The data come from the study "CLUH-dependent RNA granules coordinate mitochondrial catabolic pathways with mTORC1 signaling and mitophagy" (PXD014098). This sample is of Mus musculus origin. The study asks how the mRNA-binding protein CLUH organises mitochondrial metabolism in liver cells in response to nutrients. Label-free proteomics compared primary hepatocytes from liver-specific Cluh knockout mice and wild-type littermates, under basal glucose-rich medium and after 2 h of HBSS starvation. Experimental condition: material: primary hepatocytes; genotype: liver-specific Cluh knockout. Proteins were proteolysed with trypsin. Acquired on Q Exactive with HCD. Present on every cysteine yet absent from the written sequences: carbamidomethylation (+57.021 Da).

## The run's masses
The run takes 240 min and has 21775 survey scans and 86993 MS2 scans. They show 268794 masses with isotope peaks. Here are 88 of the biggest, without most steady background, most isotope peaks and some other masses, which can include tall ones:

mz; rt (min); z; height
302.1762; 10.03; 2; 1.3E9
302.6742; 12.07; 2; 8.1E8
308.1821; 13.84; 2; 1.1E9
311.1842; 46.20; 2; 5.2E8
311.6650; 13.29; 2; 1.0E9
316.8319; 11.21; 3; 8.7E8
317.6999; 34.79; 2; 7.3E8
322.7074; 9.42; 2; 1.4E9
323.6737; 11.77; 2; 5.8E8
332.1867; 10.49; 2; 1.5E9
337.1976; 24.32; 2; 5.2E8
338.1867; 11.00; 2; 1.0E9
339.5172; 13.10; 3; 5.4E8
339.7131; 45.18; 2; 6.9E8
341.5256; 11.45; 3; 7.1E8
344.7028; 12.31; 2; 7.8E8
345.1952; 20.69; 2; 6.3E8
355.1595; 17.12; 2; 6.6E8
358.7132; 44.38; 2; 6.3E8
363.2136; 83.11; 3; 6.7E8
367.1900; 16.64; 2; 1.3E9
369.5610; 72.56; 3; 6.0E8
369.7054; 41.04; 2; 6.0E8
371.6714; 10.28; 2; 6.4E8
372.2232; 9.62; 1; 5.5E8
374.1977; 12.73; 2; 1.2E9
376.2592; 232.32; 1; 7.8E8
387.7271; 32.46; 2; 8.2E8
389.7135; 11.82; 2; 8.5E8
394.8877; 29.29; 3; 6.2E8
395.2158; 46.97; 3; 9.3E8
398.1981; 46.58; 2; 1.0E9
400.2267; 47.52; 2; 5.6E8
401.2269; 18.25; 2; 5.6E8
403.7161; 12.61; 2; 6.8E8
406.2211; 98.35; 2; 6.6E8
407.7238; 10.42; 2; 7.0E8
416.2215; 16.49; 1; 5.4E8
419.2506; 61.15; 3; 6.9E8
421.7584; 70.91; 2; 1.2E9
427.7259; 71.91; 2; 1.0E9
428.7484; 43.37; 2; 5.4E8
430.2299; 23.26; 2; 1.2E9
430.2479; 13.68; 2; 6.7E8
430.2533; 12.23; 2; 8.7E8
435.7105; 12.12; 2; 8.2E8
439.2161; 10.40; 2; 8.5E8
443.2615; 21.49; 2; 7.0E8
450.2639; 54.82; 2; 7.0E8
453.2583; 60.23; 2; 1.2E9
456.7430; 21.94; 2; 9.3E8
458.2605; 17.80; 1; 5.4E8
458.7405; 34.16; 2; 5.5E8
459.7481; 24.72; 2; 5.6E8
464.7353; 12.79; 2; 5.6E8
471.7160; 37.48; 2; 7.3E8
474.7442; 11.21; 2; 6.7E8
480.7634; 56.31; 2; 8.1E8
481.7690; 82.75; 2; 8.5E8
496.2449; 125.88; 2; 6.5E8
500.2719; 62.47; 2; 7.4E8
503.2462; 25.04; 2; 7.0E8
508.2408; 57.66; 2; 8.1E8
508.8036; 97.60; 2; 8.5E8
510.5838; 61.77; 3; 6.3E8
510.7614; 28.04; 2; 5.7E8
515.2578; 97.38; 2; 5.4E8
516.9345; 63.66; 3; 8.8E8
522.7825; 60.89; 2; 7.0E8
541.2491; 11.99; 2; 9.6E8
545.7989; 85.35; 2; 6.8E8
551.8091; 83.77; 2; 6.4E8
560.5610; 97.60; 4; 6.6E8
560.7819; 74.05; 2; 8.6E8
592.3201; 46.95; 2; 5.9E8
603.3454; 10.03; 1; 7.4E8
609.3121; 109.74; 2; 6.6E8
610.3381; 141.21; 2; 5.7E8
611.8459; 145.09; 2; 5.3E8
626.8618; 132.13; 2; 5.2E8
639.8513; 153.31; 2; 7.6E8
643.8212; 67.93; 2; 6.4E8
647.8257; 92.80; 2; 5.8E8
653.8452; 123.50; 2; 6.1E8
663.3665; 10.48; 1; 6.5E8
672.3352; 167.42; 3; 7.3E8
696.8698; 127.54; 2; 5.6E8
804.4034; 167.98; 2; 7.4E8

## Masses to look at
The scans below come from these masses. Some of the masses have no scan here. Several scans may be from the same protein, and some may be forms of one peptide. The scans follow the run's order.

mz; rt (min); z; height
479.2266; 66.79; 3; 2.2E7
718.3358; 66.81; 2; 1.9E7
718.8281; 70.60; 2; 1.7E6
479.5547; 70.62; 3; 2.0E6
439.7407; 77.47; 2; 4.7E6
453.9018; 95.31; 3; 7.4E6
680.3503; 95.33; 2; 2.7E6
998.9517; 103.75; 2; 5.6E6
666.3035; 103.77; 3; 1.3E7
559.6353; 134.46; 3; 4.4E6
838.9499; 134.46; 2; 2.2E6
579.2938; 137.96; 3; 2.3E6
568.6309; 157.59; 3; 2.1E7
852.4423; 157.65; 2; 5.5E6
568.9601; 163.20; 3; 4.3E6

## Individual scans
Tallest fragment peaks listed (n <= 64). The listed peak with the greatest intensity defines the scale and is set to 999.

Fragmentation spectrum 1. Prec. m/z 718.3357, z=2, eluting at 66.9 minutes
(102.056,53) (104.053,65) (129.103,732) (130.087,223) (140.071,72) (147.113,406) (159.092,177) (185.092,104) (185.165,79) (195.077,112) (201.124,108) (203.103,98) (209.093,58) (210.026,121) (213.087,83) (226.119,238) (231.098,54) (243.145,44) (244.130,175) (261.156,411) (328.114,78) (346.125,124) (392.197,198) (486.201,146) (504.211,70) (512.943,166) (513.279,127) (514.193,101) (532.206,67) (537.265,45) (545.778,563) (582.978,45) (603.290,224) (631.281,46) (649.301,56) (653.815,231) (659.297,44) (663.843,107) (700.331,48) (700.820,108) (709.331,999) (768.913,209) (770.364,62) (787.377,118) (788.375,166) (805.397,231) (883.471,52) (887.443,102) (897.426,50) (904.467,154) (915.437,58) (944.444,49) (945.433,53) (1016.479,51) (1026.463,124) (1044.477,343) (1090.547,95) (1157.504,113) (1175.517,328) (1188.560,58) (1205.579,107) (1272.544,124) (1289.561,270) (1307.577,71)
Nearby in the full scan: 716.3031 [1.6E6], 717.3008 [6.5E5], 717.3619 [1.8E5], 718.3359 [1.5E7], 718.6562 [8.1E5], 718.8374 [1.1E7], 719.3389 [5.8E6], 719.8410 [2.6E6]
Suggested sequence: ETDWVRQEMNK [99%]
Protein: Apolipoprotein A-I (Apoa1, Q00623)
Labelled peaks:
mz,ion
102.056,a1
104.053,immonium M
129.103,y1-H2O
130.087,y1-NH3
147.113,y1
159.092,immonium W
203.103,a2
213.087,b2-H2O
231.098,b2
243.145,y2-H2O
244.130,y2-NH3
261.156,y2
328.114,b3-H2O
346.125,b3
392.197,y3
504.211,y4-NH3
513.279,internal VRQE
514.193,b4-H2O
532.206,b4
537.265,y8-NH3++
545.778,y8++
603.290,y9++
649.301,y5
653.815,y10++
709.331,p-H2O++
787.377,b6
788.375,y6-NH3
805.397,y6
887.443,y7-NH3
897.426,b7-H2O
904.467,y7
915.437,b7
1016.479,a8
1026.463,b8-H2O
1044.477,b8
1090.547,y8
1157.504,b9-H2O
1175.517,b9
1188.560,y9-NH3
1205.579,y9
1272.544,b10-NH3
1289.561,b10

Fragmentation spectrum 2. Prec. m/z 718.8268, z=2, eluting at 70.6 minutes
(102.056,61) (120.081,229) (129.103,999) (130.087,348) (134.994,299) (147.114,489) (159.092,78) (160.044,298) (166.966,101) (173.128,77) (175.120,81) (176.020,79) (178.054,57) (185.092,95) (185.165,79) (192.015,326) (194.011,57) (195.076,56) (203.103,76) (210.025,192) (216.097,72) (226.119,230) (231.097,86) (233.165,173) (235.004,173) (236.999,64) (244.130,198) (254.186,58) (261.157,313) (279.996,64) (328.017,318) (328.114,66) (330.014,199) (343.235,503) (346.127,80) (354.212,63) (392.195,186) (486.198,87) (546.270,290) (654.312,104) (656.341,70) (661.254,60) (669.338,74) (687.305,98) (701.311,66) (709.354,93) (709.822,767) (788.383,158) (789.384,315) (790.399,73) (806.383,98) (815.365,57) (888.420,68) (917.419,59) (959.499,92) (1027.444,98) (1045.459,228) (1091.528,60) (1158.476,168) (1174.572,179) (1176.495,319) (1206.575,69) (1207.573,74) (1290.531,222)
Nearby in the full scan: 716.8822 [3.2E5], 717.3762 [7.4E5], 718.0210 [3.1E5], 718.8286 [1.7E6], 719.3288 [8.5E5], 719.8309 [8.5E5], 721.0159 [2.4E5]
Against scan 1, this peptide measures about 0.98 Da heavier. The peaks in common include scan 1's b2, b3, y1, y2 and y3. Shifted by that mass: scan 1's b8 to 1045.459, b9 to 1176.495, b10 to 1290.531, y6 to 806.383, y8 to 1091.528.
Suggested sequence: ETDWVRQ(+0.98)EMNK [98%]
Protein: Apolipoprotein A-I (Apoa1, Q00623)
Labelled peaks:
mz,ion
102.056,a1
129.103,y1-H2O
130.087,y1-NH3
147.114,y1
159.092,immonium W
203.103,a2
231.097,b2
244.130,y2-NH3
261.157,y2
328.114,b3-H2O
346.127,b3
392.195,y3
546.270,y8++
654.312,y10++
709.822,p-H2O++
788.383,y6-H2O
806.383,y6
888.420,y7-NH3
1027.444,b8-H2O
1045.459,b8
1091.528,y8
1158.476,b9-H2O
1176.495,b9
1206.575,y9
1207.573,y9 isotope
1290.531,b10

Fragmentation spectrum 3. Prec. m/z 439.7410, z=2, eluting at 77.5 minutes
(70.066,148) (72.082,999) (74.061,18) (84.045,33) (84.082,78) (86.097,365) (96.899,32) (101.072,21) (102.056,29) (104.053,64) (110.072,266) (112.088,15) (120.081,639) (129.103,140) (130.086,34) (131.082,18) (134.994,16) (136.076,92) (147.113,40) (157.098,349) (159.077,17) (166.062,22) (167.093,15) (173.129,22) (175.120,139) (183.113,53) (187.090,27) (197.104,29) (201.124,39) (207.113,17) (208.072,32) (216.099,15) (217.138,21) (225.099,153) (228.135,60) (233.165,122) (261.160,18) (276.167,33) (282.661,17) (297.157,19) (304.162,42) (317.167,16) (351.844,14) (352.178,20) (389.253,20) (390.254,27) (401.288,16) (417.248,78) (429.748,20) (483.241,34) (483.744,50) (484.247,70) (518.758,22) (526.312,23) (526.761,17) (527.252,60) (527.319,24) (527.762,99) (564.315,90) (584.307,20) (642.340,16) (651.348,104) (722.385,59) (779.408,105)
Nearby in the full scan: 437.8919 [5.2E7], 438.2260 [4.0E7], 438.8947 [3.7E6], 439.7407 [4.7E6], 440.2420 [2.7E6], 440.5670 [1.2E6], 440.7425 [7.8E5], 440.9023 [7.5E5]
Suggested sequence: (+42.01)-KGSFELR [55%]; or K(+42.01)GSFELR [10%]
The peaks do not settle the modification site.
Protein: Isoform 2 of Ras-like protein family member 11B (Rasl11b, Q922H7-2), if the peptide is right
Labelled peaks (first sequence):
mz,ion
84.045,immonium E-H2O
84.082,immonium K-NH3
86.097,immonium L/I
102.056,immonium E
112.088,immonium R-NH3
120.081,immonium F
175.120,y1
228.135,b2
282.661,y4++
297.157,b3-H2O
417.248,y3
564.315,y4
651.348,y5

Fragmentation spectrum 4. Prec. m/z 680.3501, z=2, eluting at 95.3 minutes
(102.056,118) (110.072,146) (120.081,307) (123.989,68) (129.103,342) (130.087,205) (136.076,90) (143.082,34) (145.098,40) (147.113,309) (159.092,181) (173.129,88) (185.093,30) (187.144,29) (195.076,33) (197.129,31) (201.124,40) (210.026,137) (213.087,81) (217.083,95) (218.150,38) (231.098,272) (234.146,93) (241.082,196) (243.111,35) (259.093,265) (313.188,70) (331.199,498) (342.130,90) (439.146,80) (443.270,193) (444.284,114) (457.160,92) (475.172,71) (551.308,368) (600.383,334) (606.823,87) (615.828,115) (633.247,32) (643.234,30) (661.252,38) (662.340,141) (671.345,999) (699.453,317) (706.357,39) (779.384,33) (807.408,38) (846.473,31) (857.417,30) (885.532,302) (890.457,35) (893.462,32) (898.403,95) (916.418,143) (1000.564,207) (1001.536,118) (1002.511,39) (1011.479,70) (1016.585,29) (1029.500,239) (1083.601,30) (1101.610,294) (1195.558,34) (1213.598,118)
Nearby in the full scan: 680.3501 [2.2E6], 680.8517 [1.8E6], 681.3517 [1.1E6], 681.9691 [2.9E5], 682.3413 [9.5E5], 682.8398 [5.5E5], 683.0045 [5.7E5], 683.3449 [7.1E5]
Suggested sequence: EETDWVRLPSK [99%]
Protein: Protein canopy homolog 3 (Cnpy3, Q9DAU1)
Labelled peaks:
mz,ion
102.056,a1
129.103,y1-H2O
130.087,y1-NH3
147.113,y1
159.092,immonium W
185.093,internal PS
217.083,internal TD
231.098,a2
234.146,y2
241.082,b2-H2O
259.093,b2
313.188,y3-H2O
331.199,y3
342.130,b3-H2O
443.270,y7++
444.284,y4
457.160,b4-H2O
475.172,b4
551.308,y9++
600.383,y5
606.823,y10-H2O++
615.828,y10++
643.234,b5-H2O
661.252,b5
671.345,p-H2O++
699.453,y6
885.532,y7
898.403,b7-H2O
916.418,b7
1000.564,y8
1029.500,b8
1083.601,y9-H2O
1101.610,y9
1213.598,b10

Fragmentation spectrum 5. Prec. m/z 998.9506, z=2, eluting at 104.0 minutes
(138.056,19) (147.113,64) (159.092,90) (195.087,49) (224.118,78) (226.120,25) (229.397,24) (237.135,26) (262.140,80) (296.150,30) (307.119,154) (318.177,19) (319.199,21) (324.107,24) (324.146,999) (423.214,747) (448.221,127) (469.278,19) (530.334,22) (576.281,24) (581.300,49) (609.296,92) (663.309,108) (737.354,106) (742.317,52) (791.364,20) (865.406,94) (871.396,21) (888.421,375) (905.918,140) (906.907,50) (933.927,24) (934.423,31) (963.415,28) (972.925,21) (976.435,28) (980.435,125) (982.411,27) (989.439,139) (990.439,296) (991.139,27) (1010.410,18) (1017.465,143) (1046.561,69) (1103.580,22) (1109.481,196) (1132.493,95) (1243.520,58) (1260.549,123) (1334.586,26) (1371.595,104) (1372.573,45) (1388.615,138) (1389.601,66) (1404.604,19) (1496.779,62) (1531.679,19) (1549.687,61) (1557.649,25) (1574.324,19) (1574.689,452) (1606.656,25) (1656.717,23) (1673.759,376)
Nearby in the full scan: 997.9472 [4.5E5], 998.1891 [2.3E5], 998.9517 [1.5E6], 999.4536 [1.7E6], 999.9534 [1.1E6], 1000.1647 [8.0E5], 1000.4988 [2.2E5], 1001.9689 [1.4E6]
Suggested sequence: WHVWQQDEPQSQWDK [99%]
Protein: Apolipoprotein A-I (Apoa1, Q00623)
Labelled peaks:
mz,ion
147.113,y1
159.092,immonium W
226.120,internal PQ
237.135,internal HV
262.140,y2
296.150,a2
324.146,b2
423.214,b3
448.221,y3
576.281,y4
581.300,a4
609.296,b4
663.309,y5
737.354,b5
742.317,internal PQSQWD
791.364,y6
865.406,b6
871.396,y7-NH3
888.421,y7
905.918,y14++
963.415,b7-NH3
980.435,b7
990.439,p-NH3++
1017.465,y8
1109.481,b8
1132.493,y9
1243.520,y10-NH3
1260.549,y10
1334.586,b10
1371.595,y11-NH3
1388.615,y11
1404.604,b11-NH3
1531.679,b12-H2O
1549.687,b12
1557.649,y12-NH3
1574.689,y12
1656.717,y13-NH3
1673.759,y13

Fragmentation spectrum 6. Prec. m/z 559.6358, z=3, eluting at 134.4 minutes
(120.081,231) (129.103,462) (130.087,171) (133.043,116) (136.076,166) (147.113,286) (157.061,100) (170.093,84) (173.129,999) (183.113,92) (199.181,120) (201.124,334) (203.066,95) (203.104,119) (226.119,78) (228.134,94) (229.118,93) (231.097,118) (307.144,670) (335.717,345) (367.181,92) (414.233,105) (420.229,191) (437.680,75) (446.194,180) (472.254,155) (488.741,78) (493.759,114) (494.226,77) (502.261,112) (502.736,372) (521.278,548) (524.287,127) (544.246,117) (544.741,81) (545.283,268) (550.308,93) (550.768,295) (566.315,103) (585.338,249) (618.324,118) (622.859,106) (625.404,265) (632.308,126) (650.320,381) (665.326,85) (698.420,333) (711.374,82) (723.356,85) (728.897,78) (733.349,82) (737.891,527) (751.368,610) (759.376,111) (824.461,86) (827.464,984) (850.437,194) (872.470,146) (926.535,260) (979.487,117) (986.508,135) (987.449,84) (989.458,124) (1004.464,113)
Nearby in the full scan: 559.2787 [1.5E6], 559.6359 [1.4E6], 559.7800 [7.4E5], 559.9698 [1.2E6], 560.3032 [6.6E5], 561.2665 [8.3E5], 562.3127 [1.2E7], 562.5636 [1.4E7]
Suggested sequence: SDLRLIEVTETICK [99%]
Protein: Protein canopy homolog 3 (Cnpy3, Q9DAU1)
Labelled peaks:
mz,ion
129.103,y1-H2O
130.087,y1-NH3
133.043,immonium C(cam)
147.113,y1
173.129,internal VT-CO
183.113,internal VT-H2O
201.124,internal VT
203.066,b2
203.104,internal TE-CO
229.118,internal DL
231.097,internal TE
307.144,y2
367.181,y6-H2O++
414.233,b7++
420.229,y3
472.254,b4
521.278,y4
585.338,b5
632.308,y5-H2O
650.320,y5
698.420,b6
751.368,y6
827.464,b7
850.437,y7
926.535,b8
979.487,y8

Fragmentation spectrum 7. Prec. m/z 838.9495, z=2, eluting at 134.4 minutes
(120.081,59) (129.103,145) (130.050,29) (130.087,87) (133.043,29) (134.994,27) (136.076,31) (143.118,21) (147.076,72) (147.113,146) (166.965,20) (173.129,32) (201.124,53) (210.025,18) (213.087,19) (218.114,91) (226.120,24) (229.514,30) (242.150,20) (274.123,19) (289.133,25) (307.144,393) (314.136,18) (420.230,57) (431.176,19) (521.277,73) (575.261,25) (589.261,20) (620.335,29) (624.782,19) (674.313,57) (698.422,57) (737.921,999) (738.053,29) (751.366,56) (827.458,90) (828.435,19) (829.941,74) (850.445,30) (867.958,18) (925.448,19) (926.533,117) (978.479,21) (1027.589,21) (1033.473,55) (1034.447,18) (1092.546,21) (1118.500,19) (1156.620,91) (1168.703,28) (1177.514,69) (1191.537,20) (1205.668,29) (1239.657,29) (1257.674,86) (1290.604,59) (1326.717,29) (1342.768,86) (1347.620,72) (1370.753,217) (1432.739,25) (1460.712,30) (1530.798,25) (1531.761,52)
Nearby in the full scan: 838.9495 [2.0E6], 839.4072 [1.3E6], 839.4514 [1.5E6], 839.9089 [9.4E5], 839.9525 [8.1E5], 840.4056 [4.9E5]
The same neutral mass as scan 6, at another charge and at about the same time. Recurring here: that scan's b7, b8, y1, y2, y3, y4, y6 and y7.
Suggested sequence: SDLRLIEVTETICK [99%]
Protein: Protein canopy homolog 3 (Cnpy3, Q9DAU1)
Labelled peaks:
mz,ion
129.103,y1-H2O
130.087,y1-NH3
133.043,immonium C(cam)
147.113,y1
173.129,internal VT-CO
201.124,internal VT
274.123,internal IC
289.133,y2-H2O
307.144,y2
420.230,y3
521.277,y4
620.335,b11-H2O++
698.422,b6
737.921,y12++
751.366,y6
827.458,b7
829.941,p-H2O++
850.445,y7
926.533,b8
1027.589,b9
1092.546,y9
1156.620,b10
1205.668,y10
1239.657,b11-H2O
1257.674,b11
1342.768,a12
1370.753,b12
1530.798,b13

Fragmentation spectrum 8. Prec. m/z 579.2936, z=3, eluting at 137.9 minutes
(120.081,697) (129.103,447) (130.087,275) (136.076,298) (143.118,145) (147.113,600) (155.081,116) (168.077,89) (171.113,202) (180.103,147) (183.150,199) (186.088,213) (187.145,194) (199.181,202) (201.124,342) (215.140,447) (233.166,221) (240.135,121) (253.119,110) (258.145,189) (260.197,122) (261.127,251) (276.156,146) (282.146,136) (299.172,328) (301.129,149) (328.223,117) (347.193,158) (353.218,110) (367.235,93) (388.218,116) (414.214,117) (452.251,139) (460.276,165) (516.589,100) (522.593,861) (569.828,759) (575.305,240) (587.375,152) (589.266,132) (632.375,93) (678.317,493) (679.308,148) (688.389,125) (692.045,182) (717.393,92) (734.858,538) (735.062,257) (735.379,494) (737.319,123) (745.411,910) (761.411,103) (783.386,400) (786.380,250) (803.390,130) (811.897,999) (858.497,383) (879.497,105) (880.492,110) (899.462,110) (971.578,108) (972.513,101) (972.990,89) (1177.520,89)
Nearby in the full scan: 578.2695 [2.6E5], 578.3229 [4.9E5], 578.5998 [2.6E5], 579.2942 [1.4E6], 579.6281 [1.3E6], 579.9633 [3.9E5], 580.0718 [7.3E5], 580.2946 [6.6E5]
Suggested sequence: LGPLTRDFW(+31.99)DNLEK [30%]
Protein: Apolipoprotein A-I (Apoa1, Q00623), if the peptide is right
Labelled peaks:
mz,ion
120.081,immonium F
129.103,y1-H2O
130.087,y1-NH3
143.118,a2
147.113,y1
171.113,b2
258.145,y2-H2O
276.156,y2
522.593,y12+++
678.317,y10++
734.858,y11++
783.386,y12++
786.380,b13-H2O++
803.390,y13-NH3++
811.897,y13++

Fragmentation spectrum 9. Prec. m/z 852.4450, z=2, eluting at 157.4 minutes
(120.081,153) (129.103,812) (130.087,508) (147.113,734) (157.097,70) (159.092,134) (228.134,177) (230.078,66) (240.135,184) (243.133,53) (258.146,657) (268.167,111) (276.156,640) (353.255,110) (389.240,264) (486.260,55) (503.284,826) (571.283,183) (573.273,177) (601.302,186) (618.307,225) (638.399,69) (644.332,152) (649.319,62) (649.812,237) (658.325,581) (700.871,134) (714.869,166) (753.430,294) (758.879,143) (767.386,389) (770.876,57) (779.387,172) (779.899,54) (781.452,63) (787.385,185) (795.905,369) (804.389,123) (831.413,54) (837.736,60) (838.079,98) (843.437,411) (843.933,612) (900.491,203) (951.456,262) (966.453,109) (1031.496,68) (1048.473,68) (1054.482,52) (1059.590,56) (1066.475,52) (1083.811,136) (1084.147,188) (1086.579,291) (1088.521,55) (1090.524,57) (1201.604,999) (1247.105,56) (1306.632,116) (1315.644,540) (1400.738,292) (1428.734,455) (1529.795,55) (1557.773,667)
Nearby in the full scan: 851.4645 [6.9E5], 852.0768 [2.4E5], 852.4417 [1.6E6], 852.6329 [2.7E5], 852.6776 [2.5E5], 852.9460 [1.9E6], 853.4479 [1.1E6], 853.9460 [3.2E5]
Suggested sequence: LGPLTRDFWDNLEK [99%]
Protein: Apolipoprotein A-I (Apoa1, Q00623)
Labelled peaks:
mz,ion
120.081,immonium F
129.103,y1-H2O
130.087,y1-NH3
147.113,y1
159.092,immonium W
228.134,internal NL
230.078,internal DN
243.133,internal LE
258.146,y2-H2O
268.167,b3
276.156,y2
389.240,y3
486.260,y4-NH3
503.284,y4
601.302,b10++
618.307,y5
638.399,b6
649.319,b11-H2O++
649.812,b11-NH3++
658.325,b11++
714.869,b12++
753.430,b7
758.879,y12-NH3++
767.386,y12++
770.876,b13-NH3++
779.387,b13++
787.385,y13-NH3++
795.905,y13++
804.389,y6
843.437,p-H2O++
843.933,p-NH3++
900.491,b8
951.456,y7
1048.473,y8-H2O
1066.475,y8
1086.579,b9
1201.604,b10
1315.644,b11
1400.738,a12
1428.734,b12
1557.773,b13

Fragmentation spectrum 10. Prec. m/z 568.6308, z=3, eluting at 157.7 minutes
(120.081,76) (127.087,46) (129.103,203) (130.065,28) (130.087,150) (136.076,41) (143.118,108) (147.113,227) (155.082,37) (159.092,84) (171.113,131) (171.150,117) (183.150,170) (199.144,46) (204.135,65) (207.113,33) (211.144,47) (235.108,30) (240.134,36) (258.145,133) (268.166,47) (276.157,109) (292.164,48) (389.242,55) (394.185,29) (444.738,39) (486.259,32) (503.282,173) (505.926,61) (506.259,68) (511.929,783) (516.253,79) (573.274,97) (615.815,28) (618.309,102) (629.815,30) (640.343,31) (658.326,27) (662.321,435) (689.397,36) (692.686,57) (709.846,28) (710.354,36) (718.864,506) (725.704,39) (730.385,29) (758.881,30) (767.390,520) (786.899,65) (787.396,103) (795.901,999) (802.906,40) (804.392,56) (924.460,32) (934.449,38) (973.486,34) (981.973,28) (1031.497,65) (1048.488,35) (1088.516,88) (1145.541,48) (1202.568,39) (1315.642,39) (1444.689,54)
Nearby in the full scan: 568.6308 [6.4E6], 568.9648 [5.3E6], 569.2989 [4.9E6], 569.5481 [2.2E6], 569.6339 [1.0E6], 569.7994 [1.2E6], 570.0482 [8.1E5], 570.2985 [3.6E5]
The same neutral mass as scan 9, in a different charge state and at about the same time. Shared peaks include that scan's y1, y2, y3, y4, y5, y6, y12++ and y13++.
Suggested sequence: LGPLTRDFWDNLEK [99%]
Protein: Apolipoprotein A-I (Apoa1, Q00623)
Labelled peaks:
mz,ion
120.081,immonium F
127.087,internal GP-CO
129.103,y1-H2O
130.087,y1-NH3
143.118,a2
147.113,y1
155.082,internal GP
159.092,immonium W
171.113,b2
183.150,internal PL-CO
211.144,internal PL
258.145,y2-H2O
268.166,b3
276.157,y2
389.242,y3
394.185,y6-NH3++
486.259,y4-NH3
503.282,y4
511.929,y12+++
618.309,y5
658.326,b11++
662.321,y10++
710.354,y11-NH3++
718.864,y11++
730.385,internal PLTRDF
758.881,y12-NH3++
767.390,y12++
786.899,y13-H2O++
787.396,y13-H2O++ isotope
795.901,y13++
804.392,y6
1315.642,b11

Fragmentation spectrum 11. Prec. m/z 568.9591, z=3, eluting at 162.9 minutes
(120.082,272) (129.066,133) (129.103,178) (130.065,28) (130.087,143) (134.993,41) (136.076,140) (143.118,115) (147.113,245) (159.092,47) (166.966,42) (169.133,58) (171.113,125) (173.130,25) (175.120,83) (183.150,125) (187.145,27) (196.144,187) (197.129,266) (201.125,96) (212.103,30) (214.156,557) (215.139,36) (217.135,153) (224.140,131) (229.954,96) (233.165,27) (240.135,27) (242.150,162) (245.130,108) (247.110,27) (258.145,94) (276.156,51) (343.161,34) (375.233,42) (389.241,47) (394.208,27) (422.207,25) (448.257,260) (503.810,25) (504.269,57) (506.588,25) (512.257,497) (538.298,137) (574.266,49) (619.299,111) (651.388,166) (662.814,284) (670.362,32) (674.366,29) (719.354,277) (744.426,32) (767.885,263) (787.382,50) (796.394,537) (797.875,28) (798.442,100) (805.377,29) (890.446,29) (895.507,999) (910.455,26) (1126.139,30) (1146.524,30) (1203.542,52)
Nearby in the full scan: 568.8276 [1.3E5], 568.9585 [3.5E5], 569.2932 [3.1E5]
Relative to scan 9, the neutral mass is about 0.98 Da heavier. The peaks in common include scan 9's y1, y2 and y3. Shifted by that mass, divided by the ion's charge: that scan's y4 to 504.269, y5 to 619.299, y6 to 805.377, y12++ to 767.885, y13++ to 796.394.
Suggested sequence: LGPLTRDFWDN(+0.98)LEK [99%]
Protein: Apolipoprotein A-I (Apoa1, Q00623)
Labelled peaks:
mz,ion
120.082,immonium F
129.103,y1-H2O
130.087,y1-NH3
143.118,a2
147.113,y1
159.092,immonium W
171.113,b2
258.145,y2-H2O
276.156,y2
389.241,y3
504.269,y4
512.257,y12+++
619.299,y5
662.814,y10++
719.354,y11++
767.885,y12++
787.382,y13-H2O++
796.394,y13++
805.377,y6

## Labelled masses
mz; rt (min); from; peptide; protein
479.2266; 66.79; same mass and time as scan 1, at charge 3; ETDWVRQEMNK; Apoa1
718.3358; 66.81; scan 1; ETDWVRQEMNK; Apoa1
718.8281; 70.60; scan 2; ETDWVRQ(+0.98)EMNK; Apoa1
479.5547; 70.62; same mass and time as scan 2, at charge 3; ETDWVRQ(+0.98)EMNK; Apoa1
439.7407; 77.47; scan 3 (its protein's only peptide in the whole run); (+42.01)-KGSFELR (uncertain); Rasl11b, if the peptide is right (rests on one peptide)
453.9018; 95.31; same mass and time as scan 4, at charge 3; EETDWVRLPSK; Cnpy3
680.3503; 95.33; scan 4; EETDWVRLPSK; Cnpy3
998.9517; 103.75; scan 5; WHVWQQDEPQSQWDK; Apoa1
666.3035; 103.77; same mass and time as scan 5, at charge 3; WHVWQQDEPQSQWDK; Apoa1
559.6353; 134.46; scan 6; SDLRLIEVTETICK; Cnpy3
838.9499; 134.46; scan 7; SDLRLIEVTETICK; Cnpy3
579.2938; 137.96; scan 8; LGPLTRDFW(+31.99)DNLEK (only a guess); Apoa1, if the peptide is right
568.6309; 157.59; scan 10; LGPLTRDFWDNLEK; Apoa1
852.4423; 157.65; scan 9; LGPLTRDFWDNLEK; Apoa1
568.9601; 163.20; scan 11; LGPLTRDFWDN(+0.98)LEK; Apoa1

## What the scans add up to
- Scans 1, 2, 5, 9, 10 and 11: 3 peptides of Apolipoprotein A-I (Apoa1, Q00623). These scans cover residues 19-33 and 87-111 of its 264 residues. Scan 8 may belong here too.
- Scans 4, 6 and 7: 2 peptides of Protein canopy homolog 3 (Cnpy3, Q9DAU1). These scans cover residues 38-48 and 92-105 of its 276 residues.